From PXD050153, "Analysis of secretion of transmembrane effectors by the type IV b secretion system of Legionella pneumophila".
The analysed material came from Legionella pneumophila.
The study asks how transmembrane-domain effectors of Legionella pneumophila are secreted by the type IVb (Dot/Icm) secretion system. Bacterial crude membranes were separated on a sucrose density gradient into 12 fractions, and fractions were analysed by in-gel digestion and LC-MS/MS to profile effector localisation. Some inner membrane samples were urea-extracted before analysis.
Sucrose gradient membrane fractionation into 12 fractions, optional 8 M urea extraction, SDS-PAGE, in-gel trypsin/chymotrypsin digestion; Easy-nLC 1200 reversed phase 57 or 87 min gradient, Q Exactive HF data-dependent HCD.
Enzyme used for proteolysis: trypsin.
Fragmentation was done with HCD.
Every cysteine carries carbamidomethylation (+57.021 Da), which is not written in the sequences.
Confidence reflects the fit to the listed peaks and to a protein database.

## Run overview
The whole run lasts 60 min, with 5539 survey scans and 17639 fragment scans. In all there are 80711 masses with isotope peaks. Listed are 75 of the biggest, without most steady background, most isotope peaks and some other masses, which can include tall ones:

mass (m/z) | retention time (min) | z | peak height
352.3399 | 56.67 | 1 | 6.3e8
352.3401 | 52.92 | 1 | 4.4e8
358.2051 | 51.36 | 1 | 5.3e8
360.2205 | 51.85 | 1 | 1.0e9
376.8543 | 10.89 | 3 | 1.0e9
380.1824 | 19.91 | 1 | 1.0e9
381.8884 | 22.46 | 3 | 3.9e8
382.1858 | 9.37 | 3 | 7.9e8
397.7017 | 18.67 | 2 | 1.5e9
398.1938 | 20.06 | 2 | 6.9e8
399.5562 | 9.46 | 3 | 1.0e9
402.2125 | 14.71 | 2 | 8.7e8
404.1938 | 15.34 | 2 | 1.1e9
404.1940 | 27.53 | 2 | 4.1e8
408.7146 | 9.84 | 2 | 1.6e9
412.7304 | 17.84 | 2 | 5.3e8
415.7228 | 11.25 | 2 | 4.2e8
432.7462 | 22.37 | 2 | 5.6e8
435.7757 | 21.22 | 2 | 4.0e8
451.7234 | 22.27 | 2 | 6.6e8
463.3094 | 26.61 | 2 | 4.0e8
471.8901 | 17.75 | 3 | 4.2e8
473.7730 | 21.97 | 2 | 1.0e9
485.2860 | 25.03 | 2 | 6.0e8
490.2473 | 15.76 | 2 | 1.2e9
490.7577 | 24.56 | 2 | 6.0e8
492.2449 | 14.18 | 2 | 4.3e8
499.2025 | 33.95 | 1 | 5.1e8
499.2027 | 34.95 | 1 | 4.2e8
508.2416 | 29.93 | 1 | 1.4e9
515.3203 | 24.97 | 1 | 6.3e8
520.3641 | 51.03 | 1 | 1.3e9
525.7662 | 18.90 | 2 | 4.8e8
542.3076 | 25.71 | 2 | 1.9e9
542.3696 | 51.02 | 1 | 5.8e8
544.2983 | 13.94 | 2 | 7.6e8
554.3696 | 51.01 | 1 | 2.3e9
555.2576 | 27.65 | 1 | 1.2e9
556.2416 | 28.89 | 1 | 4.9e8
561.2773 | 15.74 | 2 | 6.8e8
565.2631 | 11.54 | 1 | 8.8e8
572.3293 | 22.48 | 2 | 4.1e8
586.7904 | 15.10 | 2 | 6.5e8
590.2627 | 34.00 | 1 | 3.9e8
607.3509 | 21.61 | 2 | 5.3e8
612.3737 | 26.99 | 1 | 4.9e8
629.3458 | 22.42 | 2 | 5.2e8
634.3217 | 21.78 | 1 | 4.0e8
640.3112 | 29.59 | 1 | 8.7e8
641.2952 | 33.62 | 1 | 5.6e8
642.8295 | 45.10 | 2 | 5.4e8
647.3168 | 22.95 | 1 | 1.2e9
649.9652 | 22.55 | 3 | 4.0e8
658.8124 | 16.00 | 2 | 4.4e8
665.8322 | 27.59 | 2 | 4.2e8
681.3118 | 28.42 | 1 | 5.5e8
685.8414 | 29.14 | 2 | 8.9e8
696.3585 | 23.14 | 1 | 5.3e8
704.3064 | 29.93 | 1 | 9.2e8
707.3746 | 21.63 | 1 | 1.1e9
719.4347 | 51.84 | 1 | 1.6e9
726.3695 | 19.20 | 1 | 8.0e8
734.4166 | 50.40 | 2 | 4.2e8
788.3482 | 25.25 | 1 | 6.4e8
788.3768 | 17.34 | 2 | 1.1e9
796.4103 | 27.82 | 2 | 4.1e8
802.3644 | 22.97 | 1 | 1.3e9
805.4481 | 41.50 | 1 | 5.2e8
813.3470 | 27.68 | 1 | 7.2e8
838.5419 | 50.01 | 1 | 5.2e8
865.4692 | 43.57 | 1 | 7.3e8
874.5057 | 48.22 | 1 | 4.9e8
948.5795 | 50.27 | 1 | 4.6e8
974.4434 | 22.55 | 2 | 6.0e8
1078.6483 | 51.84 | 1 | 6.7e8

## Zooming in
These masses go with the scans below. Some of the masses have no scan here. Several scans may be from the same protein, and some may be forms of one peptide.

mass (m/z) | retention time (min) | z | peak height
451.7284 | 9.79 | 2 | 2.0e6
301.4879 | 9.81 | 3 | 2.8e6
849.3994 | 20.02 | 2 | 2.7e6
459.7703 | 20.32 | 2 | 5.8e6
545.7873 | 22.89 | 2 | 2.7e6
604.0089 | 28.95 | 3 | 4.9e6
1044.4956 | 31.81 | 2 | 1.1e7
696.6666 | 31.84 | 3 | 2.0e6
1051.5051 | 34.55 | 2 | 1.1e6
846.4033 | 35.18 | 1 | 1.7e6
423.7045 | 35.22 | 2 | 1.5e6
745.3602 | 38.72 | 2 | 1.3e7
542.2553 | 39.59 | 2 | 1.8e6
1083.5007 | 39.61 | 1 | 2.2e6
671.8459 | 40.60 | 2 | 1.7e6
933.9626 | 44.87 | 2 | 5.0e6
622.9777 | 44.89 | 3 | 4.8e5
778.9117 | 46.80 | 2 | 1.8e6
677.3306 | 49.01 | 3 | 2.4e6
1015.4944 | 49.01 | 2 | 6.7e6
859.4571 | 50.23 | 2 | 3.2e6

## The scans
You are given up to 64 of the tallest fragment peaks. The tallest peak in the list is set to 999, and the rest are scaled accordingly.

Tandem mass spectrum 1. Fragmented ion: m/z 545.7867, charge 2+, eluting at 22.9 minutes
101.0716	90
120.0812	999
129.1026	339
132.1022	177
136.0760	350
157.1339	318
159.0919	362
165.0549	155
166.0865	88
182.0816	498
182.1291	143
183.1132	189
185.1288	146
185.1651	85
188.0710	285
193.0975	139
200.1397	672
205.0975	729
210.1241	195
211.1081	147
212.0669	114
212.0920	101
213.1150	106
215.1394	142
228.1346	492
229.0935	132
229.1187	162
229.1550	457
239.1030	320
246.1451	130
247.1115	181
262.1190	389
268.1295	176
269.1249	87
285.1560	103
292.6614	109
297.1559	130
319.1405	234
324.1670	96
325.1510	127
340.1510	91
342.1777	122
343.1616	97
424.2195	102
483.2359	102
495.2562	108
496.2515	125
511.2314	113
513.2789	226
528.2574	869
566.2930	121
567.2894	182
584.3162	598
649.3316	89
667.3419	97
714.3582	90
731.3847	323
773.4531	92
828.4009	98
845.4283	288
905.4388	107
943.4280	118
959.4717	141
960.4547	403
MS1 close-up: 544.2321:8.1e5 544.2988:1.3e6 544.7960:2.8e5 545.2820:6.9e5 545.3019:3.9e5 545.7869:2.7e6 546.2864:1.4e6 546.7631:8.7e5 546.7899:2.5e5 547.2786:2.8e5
Suggested sequence: KGVNNAFNNL
Estimated confidence: very high
Protein: VacJ family lipoprotein (JBJ86_07715, A0AAP3MBS4)
Peak annotations: 120.08 = immonium F, 132.10 = y_1, 228.13 = y_2-H2O, 229.12 = y_2-NH3, 246.15 = y_2, 292.66 = b_6++, 342.18 = y_3-H2O, 343.16 = y_3-NH3, 496.25 = b_5-NH3, 513.28 = b_5, 567.29 = b_6-NH3, 584.32 = b_6, 714.36 = b_7-NH3, 731.38 = b_7, 828.40 = b_8-NH3, 845.43 = b_8, 959.47 = b_9

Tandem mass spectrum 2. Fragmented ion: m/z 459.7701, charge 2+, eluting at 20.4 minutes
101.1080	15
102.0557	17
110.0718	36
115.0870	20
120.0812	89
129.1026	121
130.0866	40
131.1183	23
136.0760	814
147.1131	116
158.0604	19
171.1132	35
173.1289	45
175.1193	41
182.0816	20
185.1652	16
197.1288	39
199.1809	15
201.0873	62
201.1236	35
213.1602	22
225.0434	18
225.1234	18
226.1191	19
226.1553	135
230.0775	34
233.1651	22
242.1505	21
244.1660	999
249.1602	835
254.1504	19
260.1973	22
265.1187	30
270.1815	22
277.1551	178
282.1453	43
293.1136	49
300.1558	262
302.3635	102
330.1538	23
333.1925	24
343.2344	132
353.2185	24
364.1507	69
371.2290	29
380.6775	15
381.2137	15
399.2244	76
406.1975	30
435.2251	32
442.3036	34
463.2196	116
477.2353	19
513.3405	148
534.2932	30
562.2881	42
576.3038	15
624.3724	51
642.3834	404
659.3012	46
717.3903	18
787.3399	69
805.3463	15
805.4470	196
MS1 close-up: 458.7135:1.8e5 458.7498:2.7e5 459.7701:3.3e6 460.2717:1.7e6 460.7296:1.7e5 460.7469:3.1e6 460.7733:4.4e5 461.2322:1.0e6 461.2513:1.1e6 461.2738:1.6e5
Suggested sequence: LYQ[Deamidated]AVVPK
Estimated confidence: very high
Protein: VacJ family lipoprotein (JBJ86_07715, A0AAP3MBS4)
Peak annotations: 101.11 = immonium K, 129.10 = y_1-H2O, 130.09 = y_1-NH3, 136.08 = immonium Y, 147.11 = y_1, 171.11 = internal-AV, 197.13 = internal-VP, 201.09 = internal-Q[Deamidated]A, 226.16 = y_2-H2O, 244.17 = y_2, 249.16 = a_2, 265.12 = internal-YQ[Deamidated]-CO, 270.18 = internal-AVV, 277.16 = b_2, 293.11 = internal-YQ[Deamidated], 300.16 = internal-Q[Deamidated]AV, 343.23 = y_3, 364.15 = internal-YQ[Deamidated]A, 399.22 = internal-Q[Deamidated]AVV, 406.20 = b_3, 442.30 = y_4, 463.22 = internal-YQ[Deamidated]AV, 477.24 = b_4, 513.34 = y_5, 576.30 = b_5, 642.38 = y_6, 805.45 = y_7

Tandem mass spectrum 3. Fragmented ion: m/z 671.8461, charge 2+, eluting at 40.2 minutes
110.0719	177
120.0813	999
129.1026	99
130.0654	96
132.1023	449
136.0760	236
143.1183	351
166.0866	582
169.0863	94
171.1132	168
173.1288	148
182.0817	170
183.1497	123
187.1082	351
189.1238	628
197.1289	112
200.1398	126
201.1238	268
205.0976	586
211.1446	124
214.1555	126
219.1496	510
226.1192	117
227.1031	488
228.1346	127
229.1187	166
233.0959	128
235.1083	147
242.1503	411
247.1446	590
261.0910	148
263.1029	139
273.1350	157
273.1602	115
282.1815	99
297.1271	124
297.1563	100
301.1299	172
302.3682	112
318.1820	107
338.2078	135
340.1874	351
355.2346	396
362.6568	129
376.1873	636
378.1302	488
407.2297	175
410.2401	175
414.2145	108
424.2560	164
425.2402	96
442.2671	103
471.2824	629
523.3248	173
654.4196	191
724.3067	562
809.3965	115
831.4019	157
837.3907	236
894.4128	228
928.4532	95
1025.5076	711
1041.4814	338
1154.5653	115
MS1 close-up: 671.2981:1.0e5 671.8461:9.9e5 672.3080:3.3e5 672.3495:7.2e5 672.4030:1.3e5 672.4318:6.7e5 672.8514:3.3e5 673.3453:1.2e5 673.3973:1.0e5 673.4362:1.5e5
Suggested sequence: FGLPPHYNDLGL
Estimated confidence: very high
Protein: VacJ family lipoprotein (JBJ86_07715, A0AAP3MBS4)
Peak annotations: 110.07 = immonium H, 120.08 = immonium F, 132.10 = y_1, 136.08 = immonium Y, 171.11 = y_2-H2O, 189.12 = y_2, 205.10 = b_2, 318.18 = b_3, 724.31 = internal-PPHYND, 831.40 = y_7, 928.45 = y_8, 1025.51 = y_9, 1041.48 = b_9, 1154.57 = b_10

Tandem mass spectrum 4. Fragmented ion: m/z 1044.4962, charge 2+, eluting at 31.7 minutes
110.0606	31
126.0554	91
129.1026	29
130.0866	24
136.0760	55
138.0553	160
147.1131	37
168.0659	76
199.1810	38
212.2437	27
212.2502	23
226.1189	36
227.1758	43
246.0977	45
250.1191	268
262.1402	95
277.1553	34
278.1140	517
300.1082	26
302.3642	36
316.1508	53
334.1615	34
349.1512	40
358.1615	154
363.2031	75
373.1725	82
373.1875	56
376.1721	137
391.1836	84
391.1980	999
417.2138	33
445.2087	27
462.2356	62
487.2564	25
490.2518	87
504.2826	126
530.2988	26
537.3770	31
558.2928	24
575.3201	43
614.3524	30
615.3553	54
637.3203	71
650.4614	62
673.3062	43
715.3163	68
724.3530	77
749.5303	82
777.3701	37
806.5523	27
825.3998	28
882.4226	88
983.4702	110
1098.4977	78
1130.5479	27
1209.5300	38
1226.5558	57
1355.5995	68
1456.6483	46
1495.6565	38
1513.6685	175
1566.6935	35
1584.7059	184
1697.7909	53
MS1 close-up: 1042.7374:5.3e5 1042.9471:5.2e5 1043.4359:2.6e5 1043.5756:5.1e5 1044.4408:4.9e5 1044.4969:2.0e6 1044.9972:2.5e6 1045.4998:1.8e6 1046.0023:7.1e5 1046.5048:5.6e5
Suggested sequence: NYLIAGTEQDTGTSFVEDK
Estimated confidence: very high
Protein: VacJ family lipoprotein (JBJ86_07715, A0AAP3MBS4)
Peak annotations: 129.10 = y_1-H2O, 130.09 = y_1-NH3, 136.08 = immonium Y, 147.11 = y_1, 199.18 = internal-LI-CO, 227.18 = internal-LI, 250.12 = a_2, 262.14 = y_2, 277.16 = internal-YL, 278.11 = b_2, 363.20 = a_3, 373.17 = y_3-H2O, 373.19 = b_3-H2O, 391.18 = y_3, 391.20 = b_3, 487.26 = b_4-NH3, 490.25 = y_4, 504.28 = b_4, 558.29 = b_5-NH3, 575.32 = b_5, 637.32 = y_5, 724.35 = y_6, 825.40 = y_7, 882.42 = y_8, 983.47 = y_9, 1098.50 = y_10, 1209.53 = y_11-NH3, 1226.56 = y_11, 1355.60 = y_12, 1456.65 = y_13, 1495.66 = y_14-H2O, 1513.67 = y_14, 1566.69 = y_15-H2O, 1584.71 = y_15, 1697.79 = b_16

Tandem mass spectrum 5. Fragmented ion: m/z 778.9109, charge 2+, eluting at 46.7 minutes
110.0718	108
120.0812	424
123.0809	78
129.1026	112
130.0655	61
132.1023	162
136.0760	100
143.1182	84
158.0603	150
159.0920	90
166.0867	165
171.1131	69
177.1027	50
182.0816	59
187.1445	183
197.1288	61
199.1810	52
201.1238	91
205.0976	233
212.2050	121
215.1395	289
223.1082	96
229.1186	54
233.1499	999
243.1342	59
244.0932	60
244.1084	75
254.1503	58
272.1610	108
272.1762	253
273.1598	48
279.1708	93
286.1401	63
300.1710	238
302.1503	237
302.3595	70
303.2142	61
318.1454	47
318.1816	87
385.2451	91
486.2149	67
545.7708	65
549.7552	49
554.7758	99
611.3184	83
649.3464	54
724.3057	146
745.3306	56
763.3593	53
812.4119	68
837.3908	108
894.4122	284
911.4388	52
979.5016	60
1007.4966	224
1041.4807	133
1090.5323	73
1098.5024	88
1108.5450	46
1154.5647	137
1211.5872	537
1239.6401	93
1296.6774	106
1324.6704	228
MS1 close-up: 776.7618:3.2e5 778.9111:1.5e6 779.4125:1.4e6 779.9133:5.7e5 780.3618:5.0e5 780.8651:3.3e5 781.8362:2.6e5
Relative to scan 3, this peptide measures about 214.13 Da heavier. Shared peaks include that scan's b_2, b_3, b_9, b_10 and y_1. Moved by the same mass: that scan's y_9 to 1239.64 (y_11 here).
Suggested sequence: FGLPPHYNDLGLTL
Estimated confidence: very high
Protein: VacJ family lipoprotein (JBJ86_07715, A0AAP3MBS4)
Peak annotations: 110.07 = immonium H, 120.08 = immonium F, 132.10 = y_1, 136.08 = immonium Y, 143.12 = internal-GL-CO, 171.11 = internal-GL, 177.10 = a_2, 201.12 = internal-DL-CO, 205.10 = b_2, 215.14 = y_2-H2O, 229.12 = internal-DL, 233.15 = y_2, 254.15 = internal-GLT-H2O, 272.16 = internal-GLT, 286.14 = internal-DLG, 300.17 = b_3-H2O, 318.18 = b_3, 385.25 = y_4-H2O, 611.32 = y_11-H2O++, 649.35 = b_6, 724.31 = internal-PPHYND, 812.41 = b_7, 1041.48 = b_9, 1154.56 = b_10, 1211.59 = b_11, 1239.64 = y_11, 1296.68 = a_12, 1324.67 = b_12

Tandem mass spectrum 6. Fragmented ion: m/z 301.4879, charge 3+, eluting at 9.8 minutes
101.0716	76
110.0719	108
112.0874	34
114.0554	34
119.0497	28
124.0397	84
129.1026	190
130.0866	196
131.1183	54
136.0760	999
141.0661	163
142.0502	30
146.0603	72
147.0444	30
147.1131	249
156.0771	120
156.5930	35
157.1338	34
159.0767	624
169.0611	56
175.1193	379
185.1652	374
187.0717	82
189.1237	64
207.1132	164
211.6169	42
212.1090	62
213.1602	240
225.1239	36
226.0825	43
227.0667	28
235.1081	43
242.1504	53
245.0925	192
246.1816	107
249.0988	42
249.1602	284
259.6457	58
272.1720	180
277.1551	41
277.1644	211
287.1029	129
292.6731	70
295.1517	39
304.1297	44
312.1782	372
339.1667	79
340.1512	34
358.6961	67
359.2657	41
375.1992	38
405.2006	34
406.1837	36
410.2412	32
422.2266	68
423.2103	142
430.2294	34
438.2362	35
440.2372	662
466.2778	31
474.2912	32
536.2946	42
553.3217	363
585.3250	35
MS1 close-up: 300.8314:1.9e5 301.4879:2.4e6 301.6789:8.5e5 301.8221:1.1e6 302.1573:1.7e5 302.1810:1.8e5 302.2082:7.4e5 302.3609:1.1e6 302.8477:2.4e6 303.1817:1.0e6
Suggested sequence: DAYLQHR
Estimated confidence: very high
Protein: VacJ family lipoprotein (JBJ86_07715, A0AAP3MBS4)
Peak annotations: 101.07 = immonium Q, 110.07 = immonium H, 112.09 = immonium R-NH3, 136.08 = immonium Y, 156.59 = y_2++, 159.08 = a_2, 169.06 = b_2-H2O, 175.12 = y_1, 187.07 = b_2, 207.11 = internal-AY-CO, 212.11 = y_3-NH3++, 235.11 = internal-AY, 242.15 = internal-LQ, 249.16 = internal-YL-CO, 277.16 = internal-YL, 277.16 = y_4++, 295.15 = y_2-NH3, 312.18 = y_2, 358.70 = y_5++, 422.23 = y_3-H2O, 423.21 = y_3-NH3, 440.24 = y_3, 536.29 = y_4-NH3, 553.32 = y_4

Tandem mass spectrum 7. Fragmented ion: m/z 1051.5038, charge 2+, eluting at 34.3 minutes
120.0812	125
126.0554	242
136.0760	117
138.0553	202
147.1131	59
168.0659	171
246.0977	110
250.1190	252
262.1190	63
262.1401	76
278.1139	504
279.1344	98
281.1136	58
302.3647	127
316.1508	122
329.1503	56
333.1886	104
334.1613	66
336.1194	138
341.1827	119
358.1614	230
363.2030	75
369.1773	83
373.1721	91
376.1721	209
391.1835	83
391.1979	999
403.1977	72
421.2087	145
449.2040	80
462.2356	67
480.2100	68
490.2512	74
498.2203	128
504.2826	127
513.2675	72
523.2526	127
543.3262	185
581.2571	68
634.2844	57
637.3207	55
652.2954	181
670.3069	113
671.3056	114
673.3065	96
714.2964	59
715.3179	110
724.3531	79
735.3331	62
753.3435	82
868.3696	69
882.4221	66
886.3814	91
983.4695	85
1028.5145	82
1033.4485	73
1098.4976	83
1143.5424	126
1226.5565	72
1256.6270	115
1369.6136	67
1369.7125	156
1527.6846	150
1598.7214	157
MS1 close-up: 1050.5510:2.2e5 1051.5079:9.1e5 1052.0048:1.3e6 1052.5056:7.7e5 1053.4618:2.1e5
Against scan 4, the neutral mass is about 14.02 Da heavier. The peaks in common include that scan's y_3, y_4, y_5, y_6, y_8, y_9, y_10 and y_11. Moved by the same mass: scan 4's y_12 to 1369.61, y_14 to 1527.68, y_15 to 1598.72.
Suggested sequence: NYLIAGTE[Methyl]QDTGTSFVEDK
Estimated confidence: high
Protein: VacJ family lipoprotein (JBJ86_07715, A0AAP3MBS4)
Peak annotations: 120.08 = immonium F, 136.08 = immonium Y, 147.11 = y_1, 250.12 = a_2, 262.14 = y_2, 278.11 = b_2, 363.20 = a_3, 373.17 = y_3-H2O, 391.18 = y_3, 391.20 = b_3, 490.25 = y_4, 504.28 = b_4, 637.32 = y_5, 724.35 = y_6, 882.42 = y_8, 983.47 = y_9, 1098.50 = y_10, 1226.56 = y_11, 1369.61 = y_12, 1527.68 = y_14, 1598.72 = y_15

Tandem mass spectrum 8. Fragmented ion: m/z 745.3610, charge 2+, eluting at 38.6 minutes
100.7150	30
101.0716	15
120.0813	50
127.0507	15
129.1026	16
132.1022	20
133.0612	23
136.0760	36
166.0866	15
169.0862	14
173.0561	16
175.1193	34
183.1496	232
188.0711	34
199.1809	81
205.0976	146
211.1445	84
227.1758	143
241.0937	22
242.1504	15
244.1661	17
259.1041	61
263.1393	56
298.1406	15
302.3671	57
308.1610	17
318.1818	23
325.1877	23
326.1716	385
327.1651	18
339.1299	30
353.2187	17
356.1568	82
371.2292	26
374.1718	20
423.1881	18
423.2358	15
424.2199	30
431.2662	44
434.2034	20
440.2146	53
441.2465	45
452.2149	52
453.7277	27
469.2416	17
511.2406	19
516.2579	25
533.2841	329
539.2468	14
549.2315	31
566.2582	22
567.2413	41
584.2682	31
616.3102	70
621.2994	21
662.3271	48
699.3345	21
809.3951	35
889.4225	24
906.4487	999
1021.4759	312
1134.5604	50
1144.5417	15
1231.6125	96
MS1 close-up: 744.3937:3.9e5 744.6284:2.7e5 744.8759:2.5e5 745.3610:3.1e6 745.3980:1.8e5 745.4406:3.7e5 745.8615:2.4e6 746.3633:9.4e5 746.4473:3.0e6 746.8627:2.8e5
Suggested sequence: GSNPIDPFEPFNR
Estimated confidence: very high
Protein: VacJ family lipoprotein (JBJ86_07715, A0AAP3MBS4)
Peak annotations: 120.08 = immonium F, 127.05 = b_2-H2O, 175.12 = y_1, 183.15 = internal-PI-CO, 211.14 = internal-PI, 241.09 = b_3-H2O, 259.10 = b_3, 325.19 = internal-NPI, 326.17 = internal-PID, 339.13 = b_4-NH3, 356.16 = b_4, 374.17 = internal-PFE, 440.21 = internal-NPID, 441.25 = a_5, 452.21 = b_5-NH3, 453.73 = y_7++, 469.24 = b_5, 511.24 = y_8++, 516.26 = y_4-NH3, 533.28 = y_4, 566.26 = b_6-H2O, 567.24 = b_6-NH3, 584.27 = b_6, 616.31 = y_10++, 662.33 = y_5, 699.33 = internal-PIDPFE, 809.40 = y_6, 889.42 = y_7-NH3, 906.45 = y_7, 1021.48 = y_8, 1134.56 = y_9, 1231.61 = y_10

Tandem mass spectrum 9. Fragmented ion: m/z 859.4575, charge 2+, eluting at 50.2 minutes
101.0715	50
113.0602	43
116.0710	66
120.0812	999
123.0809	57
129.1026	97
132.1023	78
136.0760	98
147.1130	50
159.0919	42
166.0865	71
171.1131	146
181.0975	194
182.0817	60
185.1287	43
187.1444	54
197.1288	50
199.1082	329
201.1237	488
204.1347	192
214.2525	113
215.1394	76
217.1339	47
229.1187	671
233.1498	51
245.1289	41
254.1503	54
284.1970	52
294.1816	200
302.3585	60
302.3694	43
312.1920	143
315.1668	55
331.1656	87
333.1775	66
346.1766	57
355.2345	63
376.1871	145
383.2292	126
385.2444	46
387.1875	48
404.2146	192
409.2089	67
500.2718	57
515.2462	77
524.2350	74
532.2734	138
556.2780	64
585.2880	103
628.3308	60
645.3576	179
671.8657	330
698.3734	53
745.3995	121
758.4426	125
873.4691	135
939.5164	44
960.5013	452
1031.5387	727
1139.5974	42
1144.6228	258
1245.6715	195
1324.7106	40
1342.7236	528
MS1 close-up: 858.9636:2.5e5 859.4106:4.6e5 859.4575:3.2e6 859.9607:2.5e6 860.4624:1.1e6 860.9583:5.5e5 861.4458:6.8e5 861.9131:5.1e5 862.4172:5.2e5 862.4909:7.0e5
Suggested sequence: DLFPTIASDILQAEGK
Estimated confidence: very high
Protein: VacJ family lipoprotein (JBJ86_07715, A0AAP3MBS4)
Peak annotations: 101.07 = immonium Q, 120.08 = immonium F, 129.10 = y_1-H2O, 147.11 = y_1, 171.11 = internal-PT-CO, 181.10 = internal-PT-H2O, 185.13 = internal-IA, 187.14 = internal-TI-CO, 197.13 = internal-TI-H2O, 199.11 = internal-PT, 201.12 = a_2, 204.13 = y_2, 215.14 = internal-TI, 217.13 = internal-FP-CO, 229.12 = b_2, 245.13 = internal-FP, 294.18 = internal-PTI-H2O, 312.19 = internal-PTI, 315.17 = y_3-H2O, 333.18 = y_3, 346.18 = internal-FPT, 355.23 = internal-ILQ, 376.19 = b_3, 383.23 = internal-PTIA, 387.19 = y_4-NH3, 404.21 = y_4, 515.25 = y_5-NH3, 532.27 = y_5, 556.28 = b_5-H2O, 585.29 = internal-PTIASD, 628.33 = y_6-NH3, 645.36 = y_6, 671.87 = y_13++, 745.40 = y_14++, 758.44 = y_7, 873.47 = y_8, 960.50 = y_9, 1031.54 = y_10, 1144.62 = y_11, 1245.67 = y_12, 1324.71 = y_13-H2O, 1342.72 = y_13

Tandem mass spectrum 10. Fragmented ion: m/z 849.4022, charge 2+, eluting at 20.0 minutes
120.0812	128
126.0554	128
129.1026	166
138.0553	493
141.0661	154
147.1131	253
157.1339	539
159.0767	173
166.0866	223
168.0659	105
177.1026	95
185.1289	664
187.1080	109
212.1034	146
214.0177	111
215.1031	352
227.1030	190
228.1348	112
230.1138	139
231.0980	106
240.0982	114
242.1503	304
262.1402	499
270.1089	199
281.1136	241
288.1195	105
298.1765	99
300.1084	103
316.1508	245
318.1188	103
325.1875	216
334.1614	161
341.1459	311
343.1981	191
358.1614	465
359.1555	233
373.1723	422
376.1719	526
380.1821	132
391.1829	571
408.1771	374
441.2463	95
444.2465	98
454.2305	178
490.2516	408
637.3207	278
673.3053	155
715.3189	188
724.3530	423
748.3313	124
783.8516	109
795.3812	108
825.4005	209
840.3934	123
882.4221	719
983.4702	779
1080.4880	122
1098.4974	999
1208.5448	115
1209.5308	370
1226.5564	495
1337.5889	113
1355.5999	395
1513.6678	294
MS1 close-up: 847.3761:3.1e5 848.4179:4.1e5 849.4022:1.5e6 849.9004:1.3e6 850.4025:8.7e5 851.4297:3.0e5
Compared with scan 4, this peptide measures about 390.19 Da lighter. The peaks in common include that scan's y_6, y_7, y_8, y_9, y_10, y_11, y_12 and y_14. Shifted by that mass: scan 4's b_5 to 185.13 (b_2 here).
Suggested sequence: IAGTEQDTGTSFVEDK
Estimated confidence: very high
Protein: VacJ family lipoprotein (JBJ86_07715, A0AAP3MBS4)
Peak annotations: 120.08 = immonium F, 129.10 = y_1-H2O, 141.07 = internal-GT-H2O, 147.11 = y_1, 157.13 = a_2, 159.08 = internal-GT, 185.13 = b_2, 212.10 = internal-AGT-H2O, 230.11 = internal-AGT, 231.10 = internal-TE, 242.15 = b_3, 262.14 = y_2, 270.11 = internal-GTE-H2O, 288.12 = internal-GTE, 325.19 = b_4-H2O, 341.15 = internal-TEQ-H2O, 343.20 = b_4, 359.16 = internal-TEQ, 373.17 = y_3-H2O, 391.18 = y_3, 454.23 = b_5-H2O, 490.25 = y_4, 637.32 = y_5, 724.35 = y_6, 748.33 = y_14-H2O++, 783.85 = y_15-H2O++, 825.40 = y_7, 840.39 = prec-H2O++, 882.42 = y_8, 983.47 = y_9, 1080.49 = y_10-H2O, 1098.50 = y_10, 1208.54 = b_12, 1209.53 = y_11-NH3, 1226.56 = y_11, 1337.59 = y_12-H2O, 1355.60 = y_12, 1513.67 = y_14

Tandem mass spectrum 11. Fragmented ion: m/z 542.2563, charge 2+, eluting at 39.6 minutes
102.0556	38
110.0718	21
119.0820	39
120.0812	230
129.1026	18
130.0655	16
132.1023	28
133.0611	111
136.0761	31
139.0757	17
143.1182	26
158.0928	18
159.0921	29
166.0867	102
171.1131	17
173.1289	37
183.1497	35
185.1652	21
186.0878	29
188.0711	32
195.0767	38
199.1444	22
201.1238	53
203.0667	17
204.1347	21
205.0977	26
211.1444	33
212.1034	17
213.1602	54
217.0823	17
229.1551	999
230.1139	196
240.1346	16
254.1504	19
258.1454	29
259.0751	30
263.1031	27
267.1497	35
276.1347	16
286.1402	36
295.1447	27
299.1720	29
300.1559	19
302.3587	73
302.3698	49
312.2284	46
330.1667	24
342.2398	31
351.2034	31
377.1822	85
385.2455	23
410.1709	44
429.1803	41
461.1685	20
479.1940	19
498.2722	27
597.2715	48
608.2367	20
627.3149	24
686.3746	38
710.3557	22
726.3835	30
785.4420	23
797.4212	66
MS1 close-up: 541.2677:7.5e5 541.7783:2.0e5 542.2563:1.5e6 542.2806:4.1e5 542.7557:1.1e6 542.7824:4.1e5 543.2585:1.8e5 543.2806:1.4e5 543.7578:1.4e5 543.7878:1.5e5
Suggested sequence: TQFFDSEPL
Estimated confidence: high
Protein: VacJ family lipoprotein (JBJ86_07715, A0AAP3MBS4)
Peak annotations: 102.06 = immonium E, 120.08 = immonium F, 132.10 = y_1, 203.07 = internal-DS, 211.14 = y_2-H2O, 212.10 = b_2-H2O, 217.08 = internal-SE, 229.16 = y_2, 230.11 = b_2, 263.10 = internal-FD, 267.15 = internal-FF-CO, 276.13 = internal-QF, 295.14 = internal-FF, 377.18 = b_3, 410.17 = internal-FFD

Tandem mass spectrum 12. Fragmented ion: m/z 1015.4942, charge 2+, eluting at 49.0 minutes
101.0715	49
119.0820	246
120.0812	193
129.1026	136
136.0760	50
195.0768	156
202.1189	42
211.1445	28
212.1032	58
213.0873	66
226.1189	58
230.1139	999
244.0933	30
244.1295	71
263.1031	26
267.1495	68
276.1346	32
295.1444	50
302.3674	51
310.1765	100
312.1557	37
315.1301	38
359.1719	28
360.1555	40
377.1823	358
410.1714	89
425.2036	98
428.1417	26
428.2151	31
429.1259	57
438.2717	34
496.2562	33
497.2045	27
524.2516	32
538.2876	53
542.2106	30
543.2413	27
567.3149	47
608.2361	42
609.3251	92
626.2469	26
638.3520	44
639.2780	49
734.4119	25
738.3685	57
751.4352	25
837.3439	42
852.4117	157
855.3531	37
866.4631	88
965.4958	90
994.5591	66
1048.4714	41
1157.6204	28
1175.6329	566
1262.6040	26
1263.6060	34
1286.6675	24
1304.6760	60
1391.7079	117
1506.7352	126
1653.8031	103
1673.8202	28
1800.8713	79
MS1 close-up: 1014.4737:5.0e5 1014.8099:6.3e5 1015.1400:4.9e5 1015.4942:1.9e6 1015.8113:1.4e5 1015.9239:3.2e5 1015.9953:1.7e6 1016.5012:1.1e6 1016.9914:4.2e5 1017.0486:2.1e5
Relative to scan 11, this peptide measures about 946.48 Da heavier. Recurring here: scan 11's b_2 and b_3. Shifted by that mass: scan 11's y_2 to 1175.63 (y_10 here).
Suggested sequence: TQFFDSEPLLNEALDKY
Estimated confidence: very high
Protein: VacJ family lipoprotein (JBJ86_07715, A0AAP3MBS4)
Peak annotations: 101.07 = immonium Q, 120.08 = immonium F, 136.08 = immonium Y, 202.12 = a_2, 211.14 = internal-PL, 212.10 = b_2-H2O, 213.09 = b_2-NH3, 230.11 = b_2, 244.09 = internal-NE, 244.13 = internal-DK, 263.10 = internal-FD, 267.15 = internal-FF-CO, 276.13 = internal-QF, 295.14 = internal-FF, 310.18 = y_2, 315.13 = internal-NEA, 359.17 = b_3-H2O, 360.16 = b_3-NH3, 377.18 = b_3, 410.17 = internal-FFD, 425.20 = y_3, 428.22 = internal-LNEA, 438.27 = internal-PLLN, 496.26 = a_4, 497.20 = internal-FFDS, 524.25 = b_4, 538.29 = y_4, 567.31 = internal-PLLNE, 609.33 = y_5, 638.35 = internal-PLLNEA, 639.28 = b_5, 738.37 = y_6, 837.34 = b_7-H2O, 852.41 = y_7, 855.35 = b_7, 965.50 = y_8, 1048.47 = b_9-NH3, 1157.62 = y_10-H2O, 1175.63 = y_10, 1286.67 = y_11-H2O, 1304.68 = y_11, 1391.71 = y_12, 1506.74 = y_13, 1653.80 = y_14, 1800.87 = y_15

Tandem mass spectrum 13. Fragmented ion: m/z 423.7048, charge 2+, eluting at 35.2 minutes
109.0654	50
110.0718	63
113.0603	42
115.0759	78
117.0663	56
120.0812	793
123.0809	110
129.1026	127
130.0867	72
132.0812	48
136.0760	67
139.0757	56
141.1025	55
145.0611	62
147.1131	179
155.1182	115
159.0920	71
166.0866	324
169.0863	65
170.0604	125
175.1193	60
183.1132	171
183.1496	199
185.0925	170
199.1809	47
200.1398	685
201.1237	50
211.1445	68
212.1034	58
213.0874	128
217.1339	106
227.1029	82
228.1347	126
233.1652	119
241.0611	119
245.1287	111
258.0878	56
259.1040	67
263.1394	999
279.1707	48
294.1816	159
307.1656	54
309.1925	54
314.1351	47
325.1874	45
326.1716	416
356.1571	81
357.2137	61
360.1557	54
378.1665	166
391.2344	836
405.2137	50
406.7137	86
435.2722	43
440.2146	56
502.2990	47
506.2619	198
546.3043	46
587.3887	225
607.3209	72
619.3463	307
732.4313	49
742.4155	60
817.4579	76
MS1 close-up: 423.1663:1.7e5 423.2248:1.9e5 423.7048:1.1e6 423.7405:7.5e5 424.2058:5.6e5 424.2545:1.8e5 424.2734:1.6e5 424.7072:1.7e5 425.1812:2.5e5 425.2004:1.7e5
Against scan 8, the neutral mass is about 643.31 Da lighter. The peaks in common include that scan's b_3 and b_4. Moved by the same mass: scan 8's y_6 to 166.09 (y_1 here), y_7 to 263.14 (y_2 here), y_8 to 378.17 (y_3 here).
Suggested sequence: GSNPIDPF
Estimated confidence: very high
Protein: VacJ family lipoprotein (JBJ86_07715, A0AAP3MBS4)
Peak annotations: 117.07 = a_2, 120.08 = immonium F, 145.06 = b_2, 166.09 = y_1, 245.13 = y_2-H2O, 259.10 = b_3, 263.14 = y_2, 325.19 = internal-NPI, 326.17 = internal-PID, 356.16 = b_4, 360.16 = y_3-H2O, 378.17 = y_3, 440.21 = internal-NPID

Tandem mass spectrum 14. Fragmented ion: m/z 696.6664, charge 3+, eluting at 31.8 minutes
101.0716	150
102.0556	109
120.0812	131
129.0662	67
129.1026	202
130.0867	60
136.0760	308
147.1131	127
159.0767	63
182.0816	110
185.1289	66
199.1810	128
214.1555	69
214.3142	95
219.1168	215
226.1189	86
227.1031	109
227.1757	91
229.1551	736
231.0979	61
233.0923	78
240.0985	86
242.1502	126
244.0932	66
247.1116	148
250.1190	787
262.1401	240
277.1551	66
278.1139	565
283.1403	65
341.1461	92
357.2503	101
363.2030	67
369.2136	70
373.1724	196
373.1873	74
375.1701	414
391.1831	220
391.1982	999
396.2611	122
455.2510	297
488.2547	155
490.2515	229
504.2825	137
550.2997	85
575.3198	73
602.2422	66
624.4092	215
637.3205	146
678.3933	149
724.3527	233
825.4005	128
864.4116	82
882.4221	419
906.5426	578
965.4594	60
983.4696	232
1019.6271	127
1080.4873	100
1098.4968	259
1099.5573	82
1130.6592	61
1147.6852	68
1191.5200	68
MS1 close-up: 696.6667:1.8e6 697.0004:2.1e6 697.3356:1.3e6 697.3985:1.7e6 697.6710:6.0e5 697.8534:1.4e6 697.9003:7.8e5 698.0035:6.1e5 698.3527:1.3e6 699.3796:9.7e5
Same neutral mass as scan 4, in a different charge state and at about the same time. The peaks in common include that scan's y_3, y_4, y_5, y_6, y_7, y_8, y_9 and y_10.
Suggested sequence: NYLIAGTEQDTGTSFVEDK
Estimated confidence: very high
Protein: VacJ family lipoprotein (JBJ86_07715, A0AAP3MBS4)
Peak annotations: 101.07 = immonium Q, 102.06 = immonium E, 120.08 = immonium F, 129.07 = internal-AG, 129.10 = y_1-H2O, 130.09 = y_1-NH3, 136.08 = immonium Y, 147.11 = y_1, 159.08 = internal-GT, 185.13 = internal-IA, 199.18 = internal-LI-CO, 227.18 = internal-LI, 231.10 = internal-TE, 242.15 = internal-IAG, 244.09 = internal-QD, 250.12 = a_2, 262.14 = y_2, 277.16 = internal-YL, 278.11 = b_2, 363.20 = a_3, 373.17 = y_3-H2O, 373.19 = b_3-H2O, 391.18 = y_3, 391.20 = b_3, 490.25 = y_4, 504.28 = b_4, 575.32 = b_5, 637.32 = y_5, 724.35 = y_6, 825.40 = y_7, 864.41 = y_8-H2O, 882.42 = y_8, 965.46 = y_9-H2O, 983.47 = y_9, 1080.49 = y_10-H2O, 1098.50 = y_10

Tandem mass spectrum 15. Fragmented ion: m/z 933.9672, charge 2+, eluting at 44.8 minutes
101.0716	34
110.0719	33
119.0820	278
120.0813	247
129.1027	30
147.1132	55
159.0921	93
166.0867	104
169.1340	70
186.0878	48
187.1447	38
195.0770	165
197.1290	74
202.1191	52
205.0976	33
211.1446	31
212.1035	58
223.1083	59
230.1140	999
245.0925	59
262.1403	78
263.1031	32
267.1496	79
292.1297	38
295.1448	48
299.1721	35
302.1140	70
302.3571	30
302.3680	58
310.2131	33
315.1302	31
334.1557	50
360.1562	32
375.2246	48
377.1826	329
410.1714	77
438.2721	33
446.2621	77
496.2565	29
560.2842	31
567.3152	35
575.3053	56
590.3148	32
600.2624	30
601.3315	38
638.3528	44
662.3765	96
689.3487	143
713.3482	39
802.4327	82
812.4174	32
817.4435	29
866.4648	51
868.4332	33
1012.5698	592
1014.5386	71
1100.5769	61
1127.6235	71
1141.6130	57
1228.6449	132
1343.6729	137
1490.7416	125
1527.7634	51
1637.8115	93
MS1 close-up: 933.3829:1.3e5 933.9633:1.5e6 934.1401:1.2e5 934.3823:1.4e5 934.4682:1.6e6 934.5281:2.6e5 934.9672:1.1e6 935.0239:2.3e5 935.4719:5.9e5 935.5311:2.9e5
Against scan 12, this peptide measures about 163.05 Da lighter. The peaks in common include scan 12's b_2 and b_3. Shifted by that mass: scan 12's y_4 to 375.22 (y_3 here), y_5 to 446.26 (y_4 here), y_6 to 575.31 (y_5 here), y_7 to 689.35 (y_6 here), y_8 to 802.43 (y_7 here).
Suggested sequence: TQFFDSEPLLNEALDK
Estimated confidence: very high
Protein: VacJ family lipoprotein (JBJ86_07715, A0AAP3MBS4)
Peak annotations: 101.07 = immonium Q, 120.08 = immonium F, 129.10 = y_1-H2O, 147.11 = y_1, 202.12 = a_2, 211.14 = internal-PL, 212.10 = b_2-H2O, 230.11 = b_2, 262.14 = y_2, 263.10 = internal-FD, 267.15 = internal-FF-CO, 295.14 = internal-FF, 315.13 = internal-NEA, 360.16 = b_3-NH3, 375.22 = y_3, 377.18 = b_3, 410.17 = internal-FFD, 438.27 = internal-PLLN, 446.26 = y_4, 567.32 = internal-PLLNE, 575.31 = y_5, 638.35 = internal-PLLNEA, 689.35 = y_6, 802.43 = y_7, 1012.57 = y_9, 1141.61 = y_10, 1228.64 = y_11, 1343.67 = y_12, 1490.74 = y_13, 1637.81 = y_14

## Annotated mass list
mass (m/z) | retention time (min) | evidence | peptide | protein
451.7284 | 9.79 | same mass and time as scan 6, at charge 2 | DAYLQHR | VacJ family lipoprotein (A0AAP3MBS4)
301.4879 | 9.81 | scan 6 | DAYLQHR | VacJ family lipoprotein (A0AAP3MBS4)
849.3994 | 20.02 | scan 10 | IAGTEQDTGTSFVEDK | VacJ family lipoprotein (A0AAP3MBS4)
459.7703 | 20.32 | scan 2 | LYQ[Deamidated]AVVPK | VacJ family lipoprotein (A0AAP3MBS4)
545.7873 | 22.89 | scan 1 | KGVNNAFNNL | VacJ family lipoprotein (A0AAP3MBS4)
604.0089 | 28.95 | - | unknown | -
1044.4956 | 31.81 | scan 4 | NYLIAGTEQDTGTSFVEDK | VacJ family lipoprotein (A0AAP3MBS4)
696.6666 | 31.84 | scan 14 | NYLIAGTEQDTGTSFVEDK | VacJ family lipoprotein (A0AAP3MBS4)
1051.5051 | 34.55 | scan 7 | NYLIAGTE[Methyl]QDTGTSFVEDK | VacJ family lipoprotein (A0AAP3MBS4)
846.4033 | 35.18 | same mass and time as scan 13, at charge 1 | GSNPIDPF | VacJ family lipoprotein (A0AAP3MBS4)
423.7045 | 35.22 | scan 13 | GSNPIDPF | VacJ family lipoprotein (A0AAP3MBS4)
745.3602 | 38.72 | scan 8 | GSNPIDPFEPFNR | VacJ family lipoprotein (A0AAP3MBS4)
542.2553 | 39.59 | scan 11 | TQFFDSEPL | VacJ family lipoprotein (A0AAP3MBS4)
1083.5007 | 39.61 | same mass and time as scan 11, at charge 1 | TQFFDSEPL | VacJ family lipoprotein (A0AAP3MBS4)
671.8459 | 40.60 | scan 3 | FGLPPHYNDLGL | VacJ family lipoprotein (A0AAP3MBS4)
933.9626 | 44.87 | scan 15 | TQFFDSEPLLNEALDK | VacJ family lipoprotein (A0AAP3MBS4)
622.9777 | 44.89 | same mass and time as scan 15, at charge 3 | TQFFDSEPLLNEALDK | VacJ family lipoprotein (A0AAP3MBS4)
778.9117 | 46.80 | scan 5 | FGLPPHYNDLGLTL | VacJ family lipoprotein (A0AAP3MBS4)
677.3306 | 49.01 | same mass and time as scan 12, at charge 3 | TQFFDSEPLLNEALDKY | VacJ family lipoprotein (A0AAP3MBS4)
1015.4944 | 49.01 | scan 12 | TQFFDSEPLLNEALDKY | VacJ family lipoprotein (A0AAP3MBS4)
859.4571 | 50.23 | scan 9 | DLFPTIASDILQAEGK | VacJ family lipoprotein (A0AAP3MBS4)

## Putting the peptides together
- Scans 1, 2, 3, 4, 5, 6, 7, 8, 9, 10, 11, 12, 13, 14 and 15: 13 peptides of VacJ family lipoprotein (JBJ86_07715, A0AAP3MBS4). These scans cover residues 23-35, 55-62, 66-91, 118-131, 190-206 and 211-236 of its 260 residues.